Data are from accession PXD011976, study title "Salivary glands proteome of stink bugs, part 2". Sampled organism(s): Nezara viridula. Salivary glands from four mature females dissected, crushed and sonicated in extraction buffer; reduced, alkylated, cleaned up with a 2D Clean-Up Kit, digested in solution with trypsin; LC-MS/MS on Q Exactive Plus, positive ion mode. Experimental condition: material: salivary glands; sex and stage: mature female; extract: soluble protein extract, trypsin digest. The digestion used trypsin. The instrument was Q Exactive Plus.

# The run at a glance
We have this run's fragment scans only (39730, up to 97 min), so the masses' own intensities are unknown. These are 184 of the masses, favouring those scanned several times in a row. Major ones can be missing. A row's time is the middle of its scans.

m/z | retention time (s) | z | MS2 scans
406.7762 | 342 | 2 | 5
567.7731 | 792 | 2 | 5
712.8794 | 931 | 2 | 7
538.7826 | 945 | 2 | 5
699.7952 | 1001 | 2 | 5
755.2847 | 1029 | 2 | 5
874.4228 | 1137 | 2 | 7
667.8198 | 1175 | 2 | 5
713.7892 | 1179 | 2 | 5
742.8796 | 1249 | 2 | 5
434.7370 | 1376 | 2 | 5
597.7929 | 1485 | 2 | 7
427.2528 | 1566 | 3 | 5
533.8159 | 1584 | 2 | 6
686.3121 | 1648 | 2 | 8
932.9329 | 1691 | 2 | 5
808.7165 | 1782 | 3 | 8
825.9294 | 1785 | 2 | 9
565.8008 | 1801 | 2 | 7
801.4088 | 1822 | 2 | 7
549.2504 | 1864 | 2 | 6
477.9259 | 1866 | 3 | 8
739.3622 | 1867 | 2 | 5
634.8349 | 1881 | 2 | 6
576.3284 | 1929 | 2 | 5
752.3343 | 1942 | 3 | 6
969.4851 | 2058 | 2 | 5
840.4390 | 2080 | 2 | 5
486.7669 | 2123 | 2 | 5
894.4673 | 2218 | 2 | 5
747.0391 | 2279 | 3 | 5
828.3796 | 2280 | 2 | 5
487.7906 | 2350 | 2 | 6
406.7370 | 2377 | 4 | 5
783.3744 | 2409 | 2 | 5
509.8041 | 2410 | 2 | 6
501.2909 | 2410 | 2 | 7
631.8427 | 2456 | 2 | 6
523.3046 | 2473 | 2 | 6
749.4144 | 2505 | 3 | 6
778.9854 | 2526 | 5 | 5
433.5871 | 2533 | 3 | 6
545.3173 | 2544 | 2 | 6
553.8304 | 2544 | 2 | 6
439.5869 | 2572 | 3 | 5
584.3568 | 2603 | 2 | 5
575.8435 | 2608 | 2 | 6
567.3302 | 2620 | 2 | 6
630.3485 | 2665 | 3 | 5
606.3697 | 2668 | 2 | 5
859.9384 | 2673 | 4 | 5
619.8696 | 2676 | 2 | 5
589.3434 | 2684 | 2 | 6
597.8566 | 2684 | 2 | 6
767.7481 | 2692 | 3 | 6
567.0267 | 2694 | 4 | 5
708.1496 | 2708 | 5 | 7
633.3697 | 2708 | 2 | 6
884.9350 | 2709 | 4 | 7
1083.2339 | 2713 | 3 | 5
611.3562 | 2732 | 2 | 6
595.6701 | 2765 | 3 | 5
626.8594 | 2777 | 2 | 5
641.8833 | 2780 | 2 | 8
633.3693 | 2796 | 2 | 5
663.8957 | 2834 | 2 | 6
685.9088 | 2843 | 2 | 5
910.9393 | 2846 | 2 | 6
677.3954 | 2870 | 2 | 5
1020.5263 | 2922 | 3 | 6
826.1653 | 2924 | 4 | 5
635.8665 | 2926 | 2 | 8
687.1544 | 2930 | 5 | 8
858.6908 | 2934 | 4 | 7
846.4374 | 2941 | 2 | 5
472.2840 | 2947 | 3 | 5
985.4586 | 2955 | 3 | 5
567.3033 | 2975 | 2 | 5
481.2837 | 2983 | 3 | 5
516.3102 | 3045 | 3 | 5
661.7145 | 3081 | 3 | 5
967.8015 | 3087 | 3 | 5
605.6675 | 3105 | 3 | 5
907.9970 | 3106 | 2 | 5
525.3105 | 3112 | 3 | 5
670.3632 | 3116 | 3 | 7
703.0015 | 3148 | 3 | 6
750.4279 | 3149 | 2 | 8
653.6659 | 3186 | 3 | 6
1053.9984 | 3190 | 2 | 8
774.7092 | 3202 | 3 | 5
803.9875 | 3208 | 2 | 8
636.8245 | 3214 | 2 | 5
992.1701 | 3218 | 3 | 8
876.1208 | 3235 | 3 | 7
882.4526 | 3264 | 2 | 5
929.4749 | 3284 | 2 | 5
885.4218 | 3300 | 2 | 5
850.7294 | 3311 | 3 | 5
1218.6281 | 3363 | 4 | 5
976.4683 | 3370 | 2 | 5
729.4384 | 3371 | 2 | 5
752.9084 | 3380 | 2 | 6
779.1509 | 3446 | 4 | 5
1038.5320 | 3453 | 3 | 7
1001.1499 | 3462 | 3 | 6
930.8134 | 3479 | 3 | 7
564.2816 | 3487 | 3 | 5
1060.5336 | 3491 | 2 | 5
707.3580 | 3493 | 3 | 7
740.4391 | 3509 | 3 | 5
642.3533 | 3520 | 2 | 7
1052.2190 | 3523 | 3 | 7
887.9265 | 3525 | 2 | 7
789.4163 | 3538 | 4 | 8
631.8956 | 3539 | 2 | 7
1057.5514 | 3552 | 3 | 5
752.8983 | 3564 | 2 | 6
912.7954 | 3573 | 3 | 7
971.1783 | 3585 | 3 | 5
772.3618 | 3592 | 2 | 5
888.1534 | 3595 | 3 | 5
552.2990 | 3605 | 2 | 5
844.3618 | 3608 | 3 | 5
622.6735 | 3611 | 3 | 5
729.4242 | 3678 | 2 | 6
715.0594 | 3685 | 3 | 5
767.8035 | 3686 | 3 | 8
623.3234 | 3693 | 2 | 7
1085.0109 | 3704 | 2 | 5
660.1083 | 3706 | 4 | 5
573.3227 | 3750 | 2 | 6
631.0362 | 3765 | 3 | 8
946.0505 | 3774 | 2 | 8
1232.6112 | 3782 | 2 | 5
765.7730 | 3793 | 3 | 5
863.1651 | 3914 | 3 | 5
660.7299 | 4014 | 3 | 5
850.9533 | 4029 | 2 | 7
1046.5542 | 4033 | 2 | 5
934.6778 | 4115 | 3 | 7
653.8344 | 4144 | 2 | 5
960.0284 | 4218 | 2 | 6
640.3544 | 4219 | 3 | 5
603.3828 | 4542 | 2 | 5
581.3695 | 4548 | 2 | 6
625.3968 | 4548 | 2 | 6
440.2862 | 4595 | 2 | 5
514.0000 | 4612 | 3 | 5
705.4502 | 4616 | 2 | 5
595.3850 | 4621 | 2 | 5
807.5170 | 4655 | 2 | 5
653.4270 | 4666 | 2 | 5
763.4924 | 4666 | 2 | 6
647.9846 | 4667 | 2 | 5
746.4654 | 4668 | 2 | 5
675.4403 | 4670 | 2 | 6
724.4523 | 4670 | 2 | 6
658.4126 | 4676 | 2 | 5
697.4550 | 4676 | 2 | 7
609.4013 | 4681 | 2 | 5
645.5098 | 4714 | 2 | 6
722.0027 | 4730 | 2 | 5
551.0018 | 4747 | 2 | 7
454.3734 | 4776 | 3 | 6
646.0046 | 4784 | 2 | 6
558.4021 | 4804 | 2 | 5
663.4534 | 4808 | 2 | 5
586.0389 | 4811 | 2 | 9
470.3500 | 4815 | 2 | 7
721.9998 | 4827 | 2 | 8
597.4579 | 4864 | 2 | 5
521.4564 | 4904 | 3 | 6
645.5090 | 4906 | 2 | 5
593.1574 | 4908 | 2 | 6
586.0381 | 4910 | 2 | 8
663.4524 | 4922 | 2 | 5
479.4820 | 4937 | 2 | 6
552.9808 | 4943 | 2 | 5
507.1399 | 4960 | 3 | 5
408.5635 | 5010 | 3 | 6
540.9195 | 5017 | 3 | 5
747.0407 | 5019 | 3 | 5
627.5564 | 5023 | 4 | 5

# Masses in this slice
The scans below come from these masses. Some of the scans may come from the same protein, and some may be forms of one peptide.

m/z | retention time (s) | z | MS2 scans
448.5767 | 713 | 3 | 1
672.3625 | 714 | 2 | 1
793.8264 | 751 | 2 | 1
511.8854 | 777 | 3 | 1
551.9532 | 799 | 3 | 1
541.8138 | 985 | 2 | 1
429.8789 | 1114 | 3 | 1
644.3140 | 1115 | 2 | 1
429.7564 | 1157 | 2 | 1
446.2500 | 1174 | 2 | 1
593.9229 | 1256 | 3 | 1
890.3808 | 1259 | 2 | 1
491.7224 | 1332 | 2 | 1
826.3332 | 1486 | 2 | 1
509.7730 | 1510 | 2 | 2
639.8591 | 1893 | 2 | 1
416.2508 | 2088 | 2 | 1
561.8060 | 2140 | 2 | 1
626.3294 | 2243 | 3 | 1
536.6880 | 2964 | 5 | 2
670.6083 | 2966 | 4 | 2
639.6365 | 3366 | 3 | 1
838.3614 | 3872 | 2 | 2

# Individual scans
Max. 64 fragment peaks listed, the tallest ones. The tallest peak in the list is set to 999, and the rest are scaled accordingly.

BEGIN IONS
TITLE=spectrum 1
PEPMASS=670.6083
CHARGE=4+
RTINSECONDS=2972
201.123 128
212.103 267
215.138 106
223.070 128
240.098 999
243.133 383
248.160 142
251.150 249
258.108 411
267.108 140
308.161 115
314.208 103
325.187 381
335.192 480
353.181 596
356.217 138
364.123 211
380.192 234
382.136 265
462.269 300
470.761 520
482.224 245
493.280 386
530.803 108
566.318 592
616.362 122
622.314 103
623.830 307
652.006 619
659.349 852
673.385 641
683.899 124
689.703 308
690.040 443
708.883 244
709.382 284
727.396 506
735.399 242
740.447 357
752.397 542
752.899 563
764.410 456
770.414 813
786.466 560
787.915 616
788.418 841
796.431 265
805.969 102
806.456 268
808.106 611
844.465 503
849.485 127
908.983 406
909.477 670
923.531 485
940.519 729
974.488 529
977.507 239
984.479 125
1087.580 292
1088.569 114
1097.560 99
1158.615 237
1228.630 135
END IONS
Leading candidate: EQIELLHELASVADAHHLGPAISTK (99%)
From: Eukaryotic translation initiation factor 3 subunit C (NEZAVI_LOCUS14530, A0A9P0HSJ9)
Fragment annotation:
201.123	int(IS)
215.138	int(IE-CO)
240.098	b2-H2O
243.133	int(IE)
248.160	y2
251.150	int(LH)
258.108	b2
267.108	int(HE)
335.192	y3
353.181	b3-H2O
356.217	int(IEL)
380.192	int(LHE)
462.269	y9(2+)
482.224	b4-H2O
530.803	y10(2+)
566.318	y11(2+)
616.362	y6
623.830	y12(2+)
652.006	y19(3+)
659.349	y13(2+)
673.385	y7
689.703	y20(3+)
690.040	y20(3+) iso1
708.883	y14(2+)
709.382	b6-NH3
727.396	y21(3+)
752.397	y15(2+)
752.899	y15(2+) iso1
770.414	y22(3+)
786.466	y8
787.915	y16(2+)
788.418	y16(2+) iso1
808.106	y23(3+)
844.465	y17(2+)
908.983	y18(2+)
909.477	y18(2+) iso1
923.531	y9
974.488	b8-H2O
977.507	y19(2+)
1087.580	b9-H2O
1088.569	b9-NH3
1158.615	b10-H2O
1228.630	y12-H2O

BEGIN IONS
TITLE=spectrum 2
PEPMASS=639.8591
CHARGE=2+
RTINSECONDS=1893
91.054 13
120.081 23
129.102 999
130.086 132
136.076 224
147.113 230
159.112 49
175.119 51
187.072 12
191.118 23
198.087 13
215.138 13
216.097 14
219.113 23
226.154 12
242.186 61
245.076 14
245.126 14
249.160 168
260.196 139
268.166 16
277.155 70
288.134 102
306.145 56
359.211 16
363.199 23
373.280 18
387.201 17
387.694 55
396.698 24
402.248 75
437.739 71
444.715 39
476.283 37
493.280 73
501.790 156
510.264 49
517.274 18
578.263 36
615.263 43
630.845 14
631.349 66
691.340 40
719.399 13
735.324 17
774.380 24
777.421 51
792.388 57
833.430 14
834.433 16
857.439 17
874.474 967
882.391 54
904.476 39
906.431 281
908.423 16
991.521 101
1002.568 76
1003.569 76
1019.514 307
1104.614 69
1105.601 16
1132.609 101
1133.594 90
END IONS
Leading candidate: RYEELTNLIK (99%)
From: Eukaryotic translation initiation factor 3 subunit C (NEZAVI_LOCUS14530, A0A9P0HSJ9)
Fragment annotation:
129.102	y1-H2O
130.086	y1-NH3
136.076	immonium Y
147.113	y1
242.186	y2-H2O
260.196	y2
373.280	y3
387.694	b6-H2O(2+)
396.698	b6(2+)
444.715	b7-H2O(2+)
510.264	b8(2+)
630.845	p-H2O(2+)
691.340	b5
774.380	b6-H2O
792.388	b6
906.431	b7
991.521	a8
1019.514	b8
1132.609	b9

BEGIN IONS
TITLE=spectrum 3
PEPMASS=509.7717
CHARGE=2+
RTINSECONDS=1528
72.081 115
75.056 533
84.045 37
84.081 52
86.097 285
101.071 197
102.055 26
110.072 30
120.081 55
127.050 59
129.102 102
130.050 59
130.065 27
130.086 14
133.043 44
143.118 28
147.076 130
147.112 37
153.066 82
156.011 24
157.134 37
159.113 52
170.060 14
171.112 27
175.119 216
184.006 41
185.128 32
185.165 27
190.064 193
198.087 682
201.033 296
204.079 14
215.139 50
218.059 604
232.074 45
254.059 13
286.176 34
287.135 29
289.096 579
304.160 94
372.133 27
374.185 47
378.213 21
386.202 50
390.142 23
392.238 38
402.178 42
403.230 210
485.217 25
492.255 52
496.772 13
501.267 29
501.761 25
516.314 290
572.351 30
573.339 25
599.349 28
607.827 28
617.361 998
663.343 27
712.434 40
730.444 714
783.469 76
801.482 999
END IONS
Leading candidate: GC[Carbamidomethyl]ALTIVER (99%)
From: Eukaryotic translation initiation factor 3 subunit C (NEZAVI_LOCUS14530, A0A9P0HSJ9)
Fragment annotation:
72.081	immonium V
84.045	immonium E-H2O
86.097	immonium L/I
102.055	immonium E
133.043	immonium C(cam)
157.134	int(AL-CO)
175.119	y1
185.128	int(AL)
190.064	a2
204.079	int(C[Carbamidomethyl]A-CO)
215.139	int(LT)
218.059	b2
232.074	int(C[Carbamidomethyl]A)
286.176	int(ALT)
287.135	y2-NH3
289.096	b3
304.160	y2
374.185	a4
386.202	y3-NH3
392.238	y7-H2O(2+)
402.178	b4
403.230	y3
485.217	b5-H2O
516.314	y4
599.349	y5-H2O
617.361	y5
712.434	y6-H2O
730.444	y6
783.469	y7-H2O
801.482	y7

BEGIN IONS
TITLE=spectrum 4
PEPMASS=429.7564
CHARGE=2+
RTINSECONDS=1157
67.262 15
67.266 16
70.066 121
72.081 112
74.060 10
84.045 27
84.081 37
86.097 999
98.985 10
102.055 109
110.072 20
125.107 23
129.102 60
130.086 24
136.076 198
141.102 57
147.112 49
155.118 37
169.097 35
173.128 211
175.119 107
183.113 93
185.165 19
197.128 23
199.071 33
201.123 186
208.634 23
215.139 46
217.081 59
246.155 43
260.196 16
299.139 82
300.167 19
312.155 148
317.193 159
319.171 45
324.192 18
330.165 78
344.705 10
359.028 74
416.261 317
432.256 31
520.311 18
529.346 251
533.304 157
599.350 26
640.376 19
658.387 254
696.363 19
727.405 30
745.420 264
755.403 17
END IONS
Leading candidate: LSEIVAAR (99%)
From: Eukaryotic translation initiation factor 3 subunit C (NEZAVI_LOCUS14530, A0A9P0HSJ9)
Fragment annotation:
72.081	immonium V
84.045	immonium E-H2O
86.097	immonium L/I
102.055	immonium E
173.128	a2
175.119	y1
183.113	b2-H2O
199.071	int(SE-H2O)
201.123	b2
208.634	y4(2+)
217.081	int(SE)
246.155	y2
300.167	y3-NH3
312.155	b3-H2O
317.193	y3
330.165	b3
416.261	y4
529.346	y5
640.376	y6-H2O
658.387	y6
727.405	y7-H2O
745.420	y7

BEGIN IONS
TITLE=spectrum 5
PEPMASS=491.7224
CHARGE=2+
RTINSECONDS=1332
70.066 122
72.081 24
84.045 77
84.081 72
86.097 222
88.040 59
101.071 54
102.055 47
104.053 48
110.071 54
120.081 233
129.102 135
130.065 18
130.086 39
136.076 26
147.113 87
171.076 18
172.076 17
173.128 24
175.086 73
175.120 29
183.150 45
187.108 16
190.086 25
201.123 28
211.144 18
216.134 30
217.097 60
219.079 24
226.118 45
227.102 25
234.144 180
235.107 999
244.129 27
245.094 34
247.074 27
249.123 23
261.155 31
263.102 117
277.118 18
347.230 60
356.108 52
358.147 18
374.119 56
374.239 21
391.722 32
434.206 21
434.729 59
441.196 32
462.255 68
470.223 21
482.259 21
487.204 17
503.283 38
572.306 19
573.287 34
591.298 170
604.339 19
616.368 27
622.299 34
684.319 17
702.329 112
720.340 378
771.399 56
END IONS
Leading candidate: DFEEDISK (99%)
From: Eukaryotic translation initiation factor 3 subunit C (NEZAVI_LOCUS14530, A0A9P0HSJ9)
Fragment annotation:
84.045	immonium E-H2O
84.081	immonium K-NH3
86.097	immonium L/I
88.040	a1
102.055	immonium E
120.081	immonium F
129.102	y1-H2O
130.086	y1-NH3
147.113	y1
173.128	int(IS-CO)
201.123	int(IS)
216.134	y2-H2O
234.144	y2
235.107	a2
245.094	b2-H2O
249.123	int(FE-CO)
263.102	b2
277.118	int(FE)
347.230	y3
356.108	int(EED-H2O)
374.119	int(EED)
434.206	y7(2+)
462.255	y4
487.204	int(EEDI)
573.287	y5-H2O
591.298	y5
702.329	y6-H2O
720.340	y6

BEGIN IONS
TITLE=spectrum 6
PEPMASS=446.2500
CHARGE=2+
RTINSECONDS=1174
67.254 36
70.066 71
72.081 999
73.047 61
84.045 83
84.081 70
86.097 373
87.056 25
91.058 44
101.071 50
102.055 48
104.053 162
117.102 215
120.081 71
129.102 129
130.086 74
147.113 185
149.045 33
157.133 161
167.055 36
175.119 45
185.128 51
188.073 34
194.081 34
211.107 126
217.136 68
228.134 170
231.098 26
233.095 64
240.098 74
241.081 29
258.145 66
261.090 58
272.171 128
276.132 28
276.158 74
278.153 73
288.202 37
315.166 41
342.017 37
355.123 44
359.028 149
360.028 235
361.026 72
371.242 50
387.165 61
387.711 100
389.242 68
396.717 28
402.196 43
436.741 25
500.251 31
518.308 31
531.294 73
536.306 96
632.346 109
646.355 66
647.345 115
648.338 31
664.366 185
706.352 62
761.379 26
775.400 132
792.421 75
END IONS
Leading candidate: VQQFLEK (99%)
From: Eukaryotic translation initiation factor 3 subunit C (NEZAVI_LOCUS14530, A0A9P0HSJ9)
Fragment annotation:
72.081	immonium V
84.045	immonium E-H2O
84.081	immonium K-NH3
86.097	immonium L/I
101.071	immonium Q
102.055	immonium E
120.081	immonium F
129.102	y1-H2O
130.086	y1-NH3
147.113	y1
211.107	b2-NH3
228.134	b2
258.145	y2-H2O
276.132	int(QF)
276.158	y2
387.711	y6-H2O(2+)
389.242	y3
396.717	y6(2+)
536.306	y4
646.355	y5-H2O
647.345	y5-NH3
664.366	y5
775.400	y6-NH3
792.421	y6

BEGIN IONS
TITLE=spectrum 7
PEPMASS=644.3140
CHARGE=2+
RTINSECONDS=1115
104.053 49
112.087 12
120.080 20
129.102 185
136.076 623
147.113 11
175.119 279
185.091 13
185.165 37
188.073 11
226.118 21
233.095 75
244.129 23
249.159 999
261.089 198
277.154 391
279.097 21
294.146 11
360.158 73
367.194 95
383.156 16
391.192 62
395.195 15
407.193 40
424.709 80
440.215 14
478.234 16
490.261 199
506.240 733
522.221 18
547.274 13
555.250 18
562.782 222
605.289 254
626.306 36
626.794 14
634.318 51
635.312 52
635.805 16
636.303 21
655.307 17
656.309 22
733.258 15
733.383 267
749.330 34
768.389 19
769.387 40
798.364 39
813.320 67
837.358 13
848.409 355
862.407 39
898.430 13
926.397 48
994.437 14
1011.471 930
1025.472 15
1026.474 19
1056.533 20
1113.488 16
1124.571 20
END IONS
Leading candidate: YIYDKDVTDR (99%)
From: Eukaryotic translation initiation factor 3 subunit C (NEZAVI_LOCUS14530, A0A9P0HSJ9)
Fragment annotation:
112.087	immonium R-NH3
136.076	immonium Y
175.119	y1
244.129	int(DK)
249.159	a2
277.154	b2
279.097	int(YD)
294.146	y5-H2O(2+)
367.194	y6(2+)
391.192	y3
407.193	int(YDK)
424.709	y7(2+)
440.215	b3
490.261	y4
506.240	y8(2+)
522.221	int(YDKD)
555.250	b4
562.782	y9(2+)
605.289	y5
635.312	p-H2O(2+)
635.805	p-NH3(2+)
636.303	p-NH3(2+) iso1
733.383	y6
798.364	b6
848.409	y7
994.437	y8-NH3
1011.471	y8

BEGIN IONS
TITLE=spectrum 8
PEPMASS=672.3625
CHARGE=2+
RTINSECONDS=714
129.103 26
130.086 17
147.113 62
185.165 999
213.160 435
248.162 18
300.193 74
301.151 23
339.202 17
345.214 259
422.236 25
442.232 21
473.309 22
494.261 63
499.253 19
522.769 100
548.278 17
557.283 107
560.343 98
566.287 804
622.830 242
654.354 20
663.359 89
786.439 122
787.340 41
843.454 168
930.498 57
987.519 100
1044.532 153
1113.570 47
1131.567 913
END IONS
Leading candidate: VISGGSGPESKPTK (99%)
From: Eukaryotic translation initiation factor 3 subunit C (NEZAVI_LOCUS14530, A0A9P0HSJ9)
Fragment annotation:
129.103	y1-H2O
130.086	y1-NH3
147.113	y1
185.165	a2
213.160	b2
248.162	y2
300.193	b3
339.202	b4-H2O
345.214	y3
422.236	y8(2+)
442.232	int(PESK)
473.309	y4
494.261	y10(2+)
522.769	y11(2+)
557.283	y12-H2O(2+)
560.343	y5
566.287	y12(2+)
622.830	y13(2+)
663.359	p-H2O(2+)
786.439	y7
843.454	y8
930.498	y9
987.519	y10
1044.532	y11
1131.567	y12

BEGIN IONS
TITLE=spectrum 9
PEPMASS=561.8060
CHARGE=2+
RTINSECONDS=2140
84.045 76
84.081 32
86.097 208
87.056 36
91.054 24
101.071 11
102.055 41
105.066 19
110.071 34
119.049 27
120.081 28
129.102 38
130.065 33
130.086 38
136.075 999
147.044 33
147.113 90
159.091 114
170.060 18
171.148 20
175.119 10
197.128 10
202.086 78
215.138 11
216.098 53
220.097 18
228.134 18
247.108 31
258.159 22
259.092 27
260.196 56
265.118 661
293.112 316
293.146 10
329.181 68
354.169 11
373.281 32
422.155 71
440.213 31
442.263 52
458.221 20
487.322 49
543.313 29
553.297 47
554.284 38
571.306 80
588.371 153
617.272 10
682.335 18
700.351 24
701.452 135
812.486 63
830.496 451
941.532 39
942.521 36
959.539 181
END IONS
Against scan 2, this peptide measures about 156.11 Da lighter. Shared peaks include scan 2's y1, y2 and y3.
Leading candidate: YEELTNLIK (99%)
From: Eukaryotic translation initiation factor 3 subunit C (NEZAVI_LOCUS14530, A0A9P0HSJ9)
Fragment annotation:
84.045	immonium E-H2O
84.081	immonium K-NH3
86.097	immonium L/I
87.056	immonium N
102.055	immonium E
129.102	y1-H2O
130.086	y1-NH3
136.075	immonium Y
147.113	y1
197.128	int(LT-H2O)
215.138	int(LT)
216.098	int(TN)
228.134	int(NL)
259.092	int(EE)
260.196	y2
265.118	a2
293.112	b2
329.181	int(LTN)
373.281	y3
422.155	b3
442.263	int(LTNL)
458.221	int(ELTN)
487.322	y4
588.371	y5
701.452	y6
812.486	y7-H2O
830.496	y7
941.532	y8-H2O
959.539	y8

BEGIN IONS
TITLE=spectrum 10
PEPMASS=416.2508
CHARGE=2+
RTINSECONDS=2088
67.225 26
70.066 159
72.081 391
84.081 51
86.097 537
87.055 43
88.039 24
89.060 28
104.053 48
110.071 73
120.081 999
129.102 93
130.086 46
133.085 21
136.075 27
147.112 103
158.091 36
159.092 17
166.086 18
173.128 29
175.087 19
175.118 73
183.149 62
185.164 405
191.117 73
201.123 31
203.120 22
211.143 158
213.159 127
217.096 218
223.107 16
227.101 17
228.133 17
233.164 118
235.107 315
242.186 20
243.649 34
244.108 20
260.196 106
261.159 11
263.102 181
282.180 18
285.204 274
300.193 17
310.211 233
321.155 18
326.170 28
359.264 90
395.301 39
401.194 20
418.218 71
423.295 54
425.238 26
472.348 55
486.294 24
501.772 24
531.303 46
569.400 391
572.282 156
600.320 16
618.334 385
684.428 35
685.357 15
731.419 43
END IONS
Leading candidate: FDPLVIK (99%)
From: Eukaryotic translation initiation factor 3 subunit C (NEZAVI_LOCUS14530, A0A9P0HSJ9)
Fragment annotation:
70.066	immonium P
72.081	immonium V
84.081	immonium K-NH3
86.097	immonium L/I
88.039	immonium D
120.081	immonium F
129.102	y1-H2O
130.086	y1-NH3
147.112	y1
183.149	int(PL-CO)
185.164	int(LV-CO)
211.143	int(PL)
213.159	int(LV)
235.107	a2
242.186	y2-H2O
260.196	y2
263.102	b2
285.204	y5(2+)
310.211	int(PLV)
326.170	int(DPL)
359.264	y3
423.295	int(PLVI)
425.238	int(DPLV)
472.348	y4
569.400	y5
684.428	y6

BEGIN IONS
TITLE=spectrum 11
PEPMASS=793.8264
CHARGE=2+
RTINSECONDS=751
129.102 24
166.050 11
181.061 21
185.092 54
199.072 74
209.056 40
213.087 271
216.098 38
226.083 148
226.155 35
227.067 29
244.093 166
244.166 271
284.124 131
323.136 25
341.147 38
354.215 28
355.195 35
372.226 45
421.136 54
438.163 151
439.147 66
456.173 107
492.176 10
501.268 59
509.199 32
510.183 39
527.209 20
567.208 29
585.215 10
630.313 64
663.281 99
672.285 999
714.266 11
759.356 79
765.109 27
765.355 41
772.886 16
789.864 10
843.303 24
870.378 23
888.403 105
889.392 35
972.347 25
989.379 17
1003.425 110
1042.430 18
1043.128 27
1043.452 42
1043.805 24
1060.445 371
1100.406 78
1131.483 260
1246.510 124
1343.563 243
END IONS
Leading candidate: ENPDAGDEEEEQPK (99%)
From: Eukaryotic translation initiation factor 3 subunit C (NEZAVI_LOCUS14530, A0A9P0HSJ9)
Fragment annotation:
129.102	y1-H2O
185.092	int(PD-CO)
213.087	int(PD)
216.098	a2
226.083	b2-H2O
226.155	y2-H2O
227.067	b2-NH3
244.093	b2
244.166	y2
284.124	int(PDA)
323.136	b3-H2O
341.147	b3
354.215	y3-H2O
355.195	y3-NH3
372.226	y3
438.163	b4-H2O
439.147	b4-NH3
456.173	b4
501.268	y4
509.199	b5-H2O
510.183	b5-NH3
527.209	b5
567.208	b6-NH3
585.215	int(PDAGDE)
630.313	y5
663.281	y12-H2O(2+)
672.285	y12(2+)
759.356	y6
870.378	y7-H2O
888.403	y7
1003.425	y8
1042.430	y9-H2O
1060.445	y9
1131.483	y10
1246.510	y11
1343.563	y12

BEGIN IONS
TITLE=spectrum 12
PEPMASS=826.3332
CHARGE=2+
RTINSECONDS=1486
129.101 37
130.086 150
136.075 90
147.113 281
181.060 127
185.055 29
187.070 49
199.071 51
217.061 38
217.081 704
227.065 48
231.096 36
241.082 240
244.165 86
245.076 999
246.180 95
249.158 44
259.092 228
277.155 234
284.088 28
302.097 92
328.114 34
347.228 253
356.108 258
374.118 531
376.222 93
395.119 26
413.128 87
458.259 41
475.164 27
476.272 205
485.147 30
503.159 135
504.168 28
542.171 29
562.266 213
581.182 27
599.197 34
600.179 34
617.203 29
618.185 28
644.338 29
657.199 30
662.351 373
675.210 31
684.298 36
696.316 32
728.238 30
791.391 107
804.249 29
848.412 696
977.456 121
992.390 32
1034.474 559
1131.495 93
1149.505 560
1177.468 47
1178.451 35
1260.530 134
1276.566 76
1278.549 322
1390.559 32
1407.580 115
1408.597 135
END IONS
Leading candidate: DEEEDGEGEWETVK (99%)
From: Eukaryotic translation initiation factor 3 subunit C (NEZAVI_LOCUS14530, A0A9P0HSJ9)
Fragment annotation:
129.101	y1-H2O
130.086	y1-NH3
147.113	y1
187.070	int(GE)
217.081	a2
227.065	b2-H2O
231.096	int(ET)
241.082	int(EE-H2O)
245.076	b2
246.180	y2
259.092	int(EE)
284.088	int(EDG-H2O)
302.097	int(EDG)
347.228	y3
356.108	b3-H2O
374.118	b3
458.259	y4-H2O
475.164	a4
476.272	y4
485.147	b4-H2O
503.159	b4
600.179	b5-H2O
618.185	b5
644.338	y5-H2O
657.199	b6-H2O
662.351	y5
675.210	b6
791.391	y6
804.249	b7
848.412	y7
977.456	y8
1034.474	y9
1131.495	y10-H2O
1149.505	y10
1260.530	y11-H2O
1278.549	y11
1390.559	y12-NH3
1407.580	y12
Probable co-eluting peptide: YLVVNADEGEPGTC[Carbamidomethyl]K/2 at m/z 826.38, with b2 277.155, b3 376.222, y5 562.266, y9 992.390, y11 1177.468

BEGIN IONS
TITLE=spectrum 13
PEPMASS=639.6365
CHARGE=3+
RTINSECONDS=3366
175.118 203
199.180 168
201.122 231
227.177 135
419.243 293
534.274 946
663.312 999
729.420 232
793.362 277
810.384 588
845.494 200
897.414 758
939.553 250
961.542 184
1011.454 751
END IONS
Leading candidate: IKDMSSMLNSFEDLMR (99%)
From: Eukaryotic translation initiation factor 3 subunit C (NEZAVI_LOCUS14530, A0A9P0HSJ9)
Fragment annotation:
175.118	y1
419.243	y3
534.274	y4
663.312	y5
793.362	b7
810.384	y6
897.414	y7
1011.454	y8

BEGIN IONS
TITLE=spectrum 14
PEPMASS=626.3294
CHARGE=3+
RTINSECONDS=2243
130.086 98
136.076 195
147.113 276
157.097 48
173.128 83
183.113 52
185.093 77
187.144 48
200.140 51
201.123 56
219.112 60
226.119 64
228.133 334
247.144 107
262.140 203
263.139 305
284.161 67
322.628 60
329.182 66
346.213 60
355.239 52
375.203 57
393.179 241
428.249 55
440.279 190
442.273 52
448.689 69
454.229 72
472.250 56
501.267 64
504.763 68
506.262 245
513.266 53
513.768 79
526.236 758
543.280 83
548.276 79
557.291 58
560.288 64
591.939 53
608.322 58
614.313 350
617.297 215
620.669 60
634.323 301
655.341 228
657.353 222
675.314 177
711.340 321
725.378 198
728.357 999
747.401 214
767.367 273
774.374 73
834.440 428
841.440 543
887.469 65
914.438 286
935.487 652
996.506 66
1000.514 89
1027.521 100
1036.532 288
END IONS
Leading candidate: KGELDANLTTSIQIMDK (99%)
From: Eukaryotic translation initiation factor 3 subunit C (NEZAVI_LOCUS14530, A0A9P0HSJ9)
Fragment annotation:
130.086	y1-NH3
147.113	y1
173.128	int(SI-CO)
183.113	int(SI-H2O)
200.140	int(NL-CO)
201.123	int(SI)
228.133	int(NL)
262.140	y2
263.139	b5-H2O(2+)
329.182	int(NLT)
393.179	y3
428.249	b4
506.262	y4
513.266	b10-H2O(2+)
543.280	b5
614.313	b6
617.297	y5-NH3
634.323	y5
728.357	b7
747.401	y6
834.440	y7
841.440	b8
935.487	y8
1036.532	y9

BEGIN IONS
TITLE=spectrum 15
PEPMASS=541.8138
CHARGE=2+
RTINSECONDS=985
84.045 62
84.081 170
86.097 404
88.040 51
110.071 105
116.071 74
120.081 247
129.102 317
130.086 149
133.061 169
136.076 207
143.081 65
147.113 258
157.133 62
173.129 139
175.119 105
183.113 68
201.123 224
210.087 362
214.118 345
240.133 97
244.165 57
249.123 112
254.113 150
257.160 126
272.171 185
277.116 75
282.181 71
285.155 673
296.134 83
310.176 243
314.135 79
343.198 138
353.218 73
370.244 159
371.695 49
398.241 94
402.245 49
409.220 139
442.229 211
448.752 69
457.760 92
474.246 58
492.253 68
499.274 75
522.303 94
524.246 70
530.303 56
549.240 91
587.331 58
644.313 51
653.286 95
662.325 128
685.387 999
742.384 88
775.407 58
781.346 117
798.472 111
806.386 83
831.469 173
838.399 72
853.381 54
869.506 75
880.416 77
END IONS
Leading candidate: GGVAIPSEKPK (99%)
From: Eukaryotic translation initiation factor 3 subunit C (NEZAVI_LOCUS14530, A0A9P0HSJ9)
Fragment annotation:
84.045	immonium E-H2O
84.081	immonium K-NH3
86.097	immonium L/I
129.102	y1-H2O
130.086	y1-NH3
147.113	y1
214.118	b3
244.165	y2
257.160	a4
282.181	int(AIP)
285.155	b4
314.135	int(PSE)
343.198	y6(2+)
370.244	a5
398.241	b5
442.229	int(PSEK)
685.387	y6
798.472	y7
869.506	y8

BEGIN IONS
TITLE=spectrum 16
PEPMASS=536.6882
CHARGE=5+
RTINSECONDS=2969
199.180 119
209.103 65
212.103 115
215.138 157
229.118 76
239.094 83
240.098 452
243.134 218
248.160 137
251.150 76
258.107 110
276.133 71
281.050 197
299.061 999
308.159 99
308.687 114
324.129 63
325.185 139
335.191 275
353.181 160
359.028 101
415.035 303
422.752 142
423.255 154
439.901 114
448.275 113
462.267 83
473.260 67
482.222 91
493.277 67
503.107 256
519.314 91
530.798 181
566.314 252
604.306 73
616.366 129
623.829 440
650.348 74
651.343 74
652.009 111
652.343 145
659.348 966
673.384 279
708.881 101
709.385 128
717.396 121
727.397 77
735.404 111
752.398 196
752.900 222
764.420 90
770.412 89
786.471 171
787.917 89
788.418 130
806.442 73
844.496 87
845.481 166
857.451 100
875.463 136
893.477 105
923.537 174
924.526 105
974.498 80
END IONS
The same neutral mass as scan 1, in a different charge state and at about the same time. The peaks in common include that scan's y12(2+), y13(2+), y14(2+), y15(2+), y16(2+), y19(3+), y21(3+) and y22(3+).
Leading candidate: EQIELLHELASVADAHHLGPAISTK (99%)
From: Eukaryotic translation initiation factor 3 subunit C (NEZAVI_LOCUS14530, A0A9P0HSJ9)
Fragment annotation:
209.103	int(AH)
215.138	int(IE-CO)
240.098	b2-H2O
243.134	int(IE)
248.160	y2
251.150	int(LH)
258.107	b2
308.687	y6(2+)
324.129	int(DAH)
335.191	y3
353.181	b3-H2O
439.901	y13(3+)
448.275	y4
462.267	y9(2+)
482.222	b4-H2O
493.277	int(ELLH)
519.314	y5
530.798	y10(2+)
566.314	y11(2+)
616.366	y6
623.829	y12(2+)
650.348	y13-H2O(2+)
652.009	y19(3+)
652.343	y19(3+) iso1
659.348	y13(2+)
673.384	y7
708.881	y14(2+)
709.385	y14(2+) iso1
727.397	y21(3+)
752.398	y15(2+)
752.900	y15(2+) iso1
770.412	y22(3+)
786.471	y8
787.917	y16(2+)
788.418	y16(2+) iso1
923.537	y9
974.498	b8-H2O

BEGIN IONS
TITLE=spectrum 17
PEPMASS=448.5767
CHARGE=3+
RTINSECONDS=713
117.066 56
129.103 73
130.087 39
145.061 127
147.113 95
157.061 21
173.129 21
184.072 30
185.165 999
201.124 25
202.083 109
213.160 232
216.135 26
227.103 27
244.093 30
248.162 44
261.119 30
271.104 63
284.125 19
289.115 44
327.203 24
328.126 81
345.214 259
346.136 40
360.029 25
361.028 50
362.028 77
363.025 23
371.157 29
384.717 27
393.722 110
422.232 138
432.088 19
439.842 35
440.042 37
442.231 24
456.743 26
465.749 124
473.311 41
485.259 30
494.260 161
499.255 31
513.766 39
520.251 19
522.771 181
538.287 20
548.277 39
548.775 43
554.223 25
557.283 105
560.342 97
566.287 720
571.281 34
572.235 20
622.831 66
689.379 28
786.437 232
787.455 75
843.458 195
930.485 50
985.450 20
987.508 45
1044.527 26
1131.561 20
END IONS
Same neutral mass as scan 8, at another charge and at about the same time. Shared peaks include that scan's y9, y10, y10(2+), y11, y11(2+), y12, y12(2+) and y13(2+).
Leading candidate: VISGGSGPESKPTK (99%)
From: Eukaryotic translation initiation factor 3 subunit C (NEZAVI_LOCUS14530, A0A9P0HSJ9)
Fragment annotation:
117.066	int(SG-CO)
129.103	y1-H2O
130.087	y1-NH3
145.061	int(SG)
147.113	y1
173.129	int(IS-CO)
184.072	int(SGG-H2O)
185.165	a2
201.124	int(IS)
202.083	int(SGG)
213.160	b2
216.135	int(SK)
227.103	int(PE)
248.162	y2
284.125	int(GPE)
289.115	int(SGGS)
327.203	y3-H2O
345.214	y3
371.157	int(SGPE)
384.717	y7-H2O(2+)
393.722	y7(2+)
422.232	y8(2+)
442.231	int(PESK)
456.743	y9-H2O(2+)
465.749	y9(2+)
473.311	y4
485.259	y10-H2O(2+)
494.260	y10(2+)
513.766	y11-H2O(2+)
522.771	y11(2+)
557.283	y12-H2O(2+)
560.342	y5
566.287	y12(2+)
622.831	y13(2+)
689.379	y6
786.437	y7
843.458	y8
930.485	y9
987.508	y10
1044.527	y11
1131.561	y12

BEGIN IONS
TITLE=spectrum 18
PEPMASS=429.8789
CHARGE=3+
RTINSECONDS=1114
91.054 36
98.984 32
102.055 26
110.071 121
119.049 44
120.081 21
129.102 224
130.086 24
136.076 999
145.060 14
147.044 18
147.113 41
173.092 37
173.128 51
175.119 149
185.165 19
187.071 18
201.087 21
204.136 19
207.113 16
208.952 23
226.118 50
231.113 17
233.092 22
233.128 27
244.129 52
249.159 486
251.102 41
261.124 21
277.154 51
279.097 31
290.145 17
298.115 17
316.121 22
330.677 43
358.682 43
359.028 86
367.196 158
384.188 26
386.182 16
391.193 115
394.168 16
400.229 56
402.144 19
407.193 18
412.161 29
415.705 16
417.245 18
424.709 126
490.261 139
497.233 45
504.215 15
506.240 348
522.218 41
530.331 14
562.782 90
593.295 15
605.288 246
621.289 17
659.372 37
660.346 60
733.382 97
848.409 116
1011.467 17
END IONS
Same neutral mass as scan 7, at another charge and at about the same time. Shared peaks include scan 7's y5, y6, y6(2+), y7, y7(2+), y8, y8(2+) and y9(2+).
Leading candidate: YIYDKDVTDR (99%)
From: Eukaryotic translation initiation factor 3 subunit C (NEZAVI_LOCUS14530, A0A9P0HSJ9)
Fragment annotation:
136.076	immonium Y
175.119	y1
244.129	int(DK)
249.159	a2
251.102	int(YD-CO)
277.154	b2
279.097	int(YD)
290.145	y2
358.682	y6-NH3(2+)
367.196	y6(2+)
391.193	y3
407.193	int(YDK)
415.705	y7-H2O(2+)
424.709	y7(2+)
490.261	y4
497.233	y8-H2O(2+)
506.240	y8(2+)
522.218	int(YDKD)
562.782	y9(2+)
605.288	y5
733.382	y6
848.409	y7
1011.467	y8

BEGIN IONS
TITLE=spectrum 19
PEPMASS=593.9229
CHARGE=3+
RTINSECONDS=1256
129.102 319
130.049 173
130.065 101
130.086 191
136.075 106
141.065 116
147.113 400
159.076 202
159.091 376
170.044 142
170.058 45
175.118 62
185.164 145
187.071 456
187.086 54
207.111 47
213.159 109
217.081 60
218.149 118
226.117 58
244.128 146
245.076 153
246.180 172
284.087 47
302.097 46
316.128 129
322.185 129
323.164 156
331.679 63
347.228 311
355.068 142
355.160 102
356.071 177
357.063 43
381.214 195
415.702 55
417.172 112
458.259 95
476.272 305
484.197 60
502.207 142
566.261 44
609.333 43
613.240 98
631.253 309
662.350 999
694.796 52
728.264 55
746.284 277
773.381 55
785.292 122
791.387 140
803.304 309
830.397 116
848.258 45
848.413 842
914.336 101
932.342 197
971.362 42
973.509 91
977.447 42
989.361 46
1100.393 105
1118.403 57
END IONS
Compared with scan 12, this peptide measures about 128.10 Da heavier. The peaks in common include that scan's y1, y2, y3, y4, y5, y6, y7 and y8. Moved by the same mass: scan 12's b3 to 502.207 (b4 here), b4 to 631.253 (b5 here), b5 to 746.284 (b6 here), b6 to 803.304 (b7 here), b7 to 932.342 (b8 here).
Leading candidate: KDEEEDGEGEWETVK (99%)
From: Eukaryotic translation initiation factor 3 subunit C (NEZAVI_LOCUS14530, A0A9P0HSJ9)
Fragment annotation:
129.102	y1-H2O
130.086	y1-NH3
147.113	y1
159.076	int(GE-CO)
159.091	immonium W
187.071	int(GE)
187.086	b3(2+)
217.081	int(DE-CO)
226.117	b2-H2O
244.128	b2
245.076	int(DE)
246.180	y2
284.087	int(EDG-H2O)
302.097	int(EDG)
316.128	b5(2+)
323.164	y5-NH3(2+)
331.679	y5(2+)
347.228	y3
355.160	b3-H2O
415.702	y7-H2O(2+)
417.172	int(WET)
458.259	y4-H2O
476.272	y4
484.197	b4-H2O
502.207	b4
566.261	y10-H2O(2+)
613.240	b5-H2O
631.253	b5
662.350	y5
728.264	b6-H2O
746.284	b6
773.381	y6-H2O
785.292	b7-H2O
791.387	y6
803.304	b7
830.397	y7-H2O
848.413	y7
914.336	b8-H2O
932.342	b8
971.362	b9-H2O
977.447	y8
989.361	b9
1100.393	b10-H2O
1118.403	b10

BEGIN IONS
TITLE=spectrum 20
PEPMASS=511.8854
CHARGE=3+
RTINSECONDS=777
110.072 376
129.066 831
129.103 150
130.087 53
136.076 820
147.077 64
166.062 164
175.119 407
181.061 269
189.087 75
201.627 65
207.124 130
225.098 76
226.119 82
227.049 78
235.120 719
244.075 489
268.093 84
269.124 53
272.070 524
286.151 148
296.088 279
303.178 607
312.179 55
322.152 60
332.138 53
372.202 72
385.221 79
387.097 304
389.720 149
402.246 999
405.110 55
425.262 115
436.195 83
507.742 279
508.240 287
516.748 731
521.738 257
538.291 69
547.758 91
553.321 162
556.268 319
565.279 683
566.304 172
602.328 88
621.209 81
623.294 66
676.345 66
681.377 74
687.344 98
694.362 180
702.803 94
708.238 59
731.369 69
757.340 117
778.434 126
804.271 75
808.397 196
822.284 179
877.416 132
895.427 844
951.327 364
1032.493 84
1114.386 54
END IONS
Leading candidate: EC[Carbamidomethyl]DPHSNEYVQR (99%)
From: Eukaryotic translation initiation factor 3 subunit C (NEZAVI_LOCUS14530, A0A9P0HSJ9)
Fragment annotation:
110.072	immonium H
136.076	immonium Y
175.119	y1
201.627	y3(2+)
207.124	int(PH-CO)
225.098	int(HS)
235.120	int(PH)
272.070	b2-H2O
286.151	y2-NH3
303.178	y2
322.152	int(PHS)
385.221	y3-NH3
387.097	b3-H2O
402.246	y3
405.110	b3
436.195	int(PHSN)
507.742	y8-H2O(2+)
508.240	y8-NH3(2+)
516.748	y8(2+)
556.268	y9-H2O(2+)
565.279	y9(2+)
621.209	b5-H2O
676.345	y5-H2O
694.362	y5
702.803	y11(2+)
708.238	b6-H2O
808.397	y6
822.284	b7-H2O
877.416	y7-H2O
895.427	y7
951.327	b8-H2O
1032.493	y8
1114.386	b9-H2O

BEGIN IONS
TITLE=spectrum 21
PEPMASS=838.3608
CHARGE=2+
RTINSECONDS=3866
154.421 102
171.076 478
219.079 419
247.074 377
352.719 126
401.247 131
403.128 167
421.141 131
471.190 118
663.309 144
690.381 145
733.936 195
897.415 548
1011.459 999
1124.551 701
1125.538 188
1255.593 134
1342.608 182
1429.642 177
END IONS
Relative to scan 13, this peptide measures about 241.18 Da lighter. Shared peaks include that scan's y5, y7 and y8.
Leading candidate: DMSSMLNSFEDLMR (99%)
From: Eukaryotic translation initiation factor 3 subunit C (NEZAVI_LOCUS14530, A0A9P0HSJ9)
Fragment annotation:
219.079	a2
247.074	b2
403.128	b4-H2O
421.141	b4
663.309	y5
897.415	y7
1011.459	y8
1124.551	y9
1255.593	y10
1342.608	y11
1429.642	y12

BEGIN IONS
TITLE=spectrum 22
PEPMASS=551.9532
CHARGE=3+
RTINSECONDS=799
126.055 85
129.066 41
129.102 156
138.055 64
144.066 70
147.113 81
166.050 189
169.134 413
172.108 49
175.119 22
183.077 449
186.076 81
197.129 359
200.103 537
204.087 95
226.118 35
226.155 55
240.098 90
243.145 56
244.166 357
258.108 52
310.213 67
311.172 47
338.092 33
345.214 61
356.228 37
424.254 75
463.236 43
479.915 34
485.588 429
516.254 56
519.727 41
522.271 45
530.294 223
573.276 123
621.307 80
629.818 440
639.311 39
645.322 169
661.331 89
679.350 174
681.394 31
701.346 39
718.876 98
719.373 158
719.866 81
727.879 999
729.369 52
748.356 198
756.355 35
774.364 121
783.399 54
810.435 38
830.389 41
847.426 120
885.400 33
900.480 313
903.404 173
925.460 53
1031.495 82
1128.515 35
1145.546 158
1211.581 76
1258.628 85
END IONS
Leading candidate: AQPVINKEEN[Deamidated]GQTPK (99%)
From: Eukaryotic translation initiation factor 3 subunit C (NEZAVI_LOCUS14530, A0A9P0HSJ9)
Fragment annotation:
129.102	y1-H2O
147.113	y1
169.134	int(PV-CO)
172.108	a2
183.077	b2-NH3
197.129	int(PV)
200.103	b2
226.118	int(QP)
226.155	y2-H2O
243.145	int(NK)
244.166	y2
310.213	int(PVI)
345.214	y3
356.228	int(INK)
424.254	int(PVIN)
485.588	y13(3+)
516.254	y9(2+)
530.294	y5
573.276	y10(2+)
621.307	y11-NH3(2+)
629.818	y11(2+)
645.322	y6
679.350	y12(2+)
681.394	int(PVINKE)
718.876	y13-H2O(2+)
719.373	y13-H2O(2+) iso1
727.879	y13(2+)
756.355	y7-H2O
774.364	y7
783.399	y14-NH3(2+)
885.400	y8-H2O
903.404	y8
1031.495	y9
1128.515	y10-NH3
1145.546	y10
1258.628	y11

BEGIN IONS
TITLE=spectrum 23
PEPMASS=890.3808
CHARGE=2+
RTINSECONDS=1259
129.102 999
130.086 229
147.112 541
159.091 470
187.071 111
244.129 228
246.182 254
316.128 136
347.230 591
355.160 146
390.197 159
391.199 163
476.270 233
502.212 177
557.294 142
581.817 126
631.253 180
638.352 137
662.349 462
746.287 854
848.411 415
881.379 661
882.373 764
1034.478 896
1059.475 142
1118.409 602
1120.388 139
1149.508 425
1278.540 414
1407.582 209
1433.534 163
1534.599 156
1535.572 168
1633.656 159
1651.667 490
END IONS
The same neutral mass as scan 19, in a different charge state and at about the same time. Shared peaks include that scan's b6, b10, y1, y2, y3, y4, y5 and y7.
Leading candidate: KDEEEDGEGEWETVK (99%)
From: Eukaryotic translation initiation factor 3 subunit C (NEZAVI_LOCUS14530, A0A9P0HSJ9)
Fragment annotation:
129.102	y1-H2O
130.086	y1-NH3
147.112	y1
159.091	immonium W
187.071	int(GE)
244.129	b2
246.182	y2
316.128	int(EW)
347.230	y3
355.160	b3-H2O
476.270	y4
502.212	b4
631.253	b5
662.349	y5
746.287	b6
848.411	y7
881.379	p-H2O(2+)
1034.478	y9
1118.409	b10
1149.508	y10
1278.540	y11
1407.582	y12
1433.534	b12
1534.599	b13
1633.656	b14
1651.667	y14

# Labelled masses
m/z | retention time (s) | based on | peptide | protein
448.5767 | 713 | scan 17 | VISGGSGPESKPTK | Eukaryotic translation initiation factor 3 subunit C (A0A9P0HSJ9)
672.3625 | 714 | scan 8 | VISGGSGPESKPTK | Eukaryotic translation initiation factor 3 subunit C (A0A9P0HSJ9)
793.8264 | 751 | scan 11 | ENPDAGDEEEEQPK | Eukaryotic translation initiation factor 3 subunit C (A0A9P0HSJ9)
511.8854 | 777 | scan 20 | EC[Carbamidomethyl]DPHSNEYVQR | Eukaryotic translation initiation factor 3 subunit C (A0A9P0HSJ9)
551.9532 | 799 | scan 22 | AQPVINKEEN[Deamidated]GQTPK | Eukaryotic translation initiation factor 3 subunit C (A0A9P0HSJ9)
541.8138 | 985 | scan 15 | GGVAIPSEKPK | Eukaryotic translation initiation factor 3 subunit C (A0A9P0HSJ9)
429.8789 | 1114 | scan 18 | YIYDKDVTDR | Eukaryotic translation initiation factor 3 subunit C (A0A9P0HSJ9)
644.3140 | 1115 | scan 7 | YIYDKDVTDR | Eukaryotic translation initiation factor 3 subunit C (A0A9P0HSJ9)
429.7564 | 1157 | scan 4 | LSEIVAAR | Eukaryotic translation initiation factor 3 subunit C (A0A9P0HSJ9)
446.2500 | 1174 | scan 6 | VQQFLEK | Eukaryotic translation initiation factor 3 subunit C (A0A9P0HSJ9)
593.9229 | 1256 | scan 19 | KDEEEDGEGEWETVK | Eukaryotic translation initiation factor 3 subunit C (A0A9P0HSJ9)
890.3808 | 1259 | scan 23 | KDEEEDGEGEWETVK | Eukaryotic translation initiation factor 3 subunit C (A0A9P0HSJ9)
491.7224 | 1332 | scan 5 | DFEEDISK | Eukaryotic translation initiation factor 3 subunit C (A0A9P0HSJ9)
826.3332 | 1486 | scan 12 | DEEEDGEGEWETVK | Eukaryotic translation initiation factor 3 subunit C (A0A9P0HSJ9)
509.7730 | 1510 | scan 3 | GC[Carbamidomethyl]ALTIVER | Eukaryotic translation initiation factor 3 subunit C (A0A9P0HSJ9)
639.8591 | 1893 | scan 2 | RYEELTNLIK | Eukaryotic translation initiation factor 3 subunit C (A0A9P0HSJ9)
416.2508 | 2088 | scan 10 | FDPLVIK | Eukaryotic translation initiation factor 3 subunit C (A0A9P0HSJ9)
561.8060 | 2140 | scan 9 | YEELTNLIK | Eukaryotic translation initiation factor 3 subunit C (A0A9P0HSJ9)
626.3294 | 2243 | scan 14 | KGELDANLTTSIQIMDK | Eukaryotic translation initiation factor 3 subunit C (A0A9P0HSJ9)
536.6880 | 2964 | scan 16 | EQIELLHELASVADAHHLGPAISTK | Eukaryotic translation initiation factor 3 subunit C (A0A9P0HSJ9)
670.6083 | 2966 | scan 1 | EQIELLHELASVADAHHLGPAISTK | Eukaryotic translation initiation factor 3 subunit C (A0A9P0HSJ9)
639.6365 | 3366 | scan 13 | IKDMSSMLNSFEDLMR | Eukaryotic translation initiation factor 3 subunit C (A0A9P0HSJ9)
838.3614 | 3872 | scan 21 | DMSSMLNSFEDLMR | Eukaryotic translation initiation factor 3 subunit C (A0A9P0HSJ9)

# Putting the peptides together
- Scans 1, 2, 3, 4, 5, 6, 7, 8, 9, 10, 11, 12, 13, 14, 15, 16, 17, 18, 19, 20, 21, 22 and 23: 19 peptides of Eukaryotic translation initiation factor 3 subunit C (NEZAVI_LOCUS14530, A0A9P0HSJ9). These scans cover residues 49-58, 66-81, 86-100, 147-154, 157-170, 190-203, 270-295, 312-319, 328-352, 419-427, 438-449, 463-469, 491-497, 500-516 and 520-529 of its 881 residues.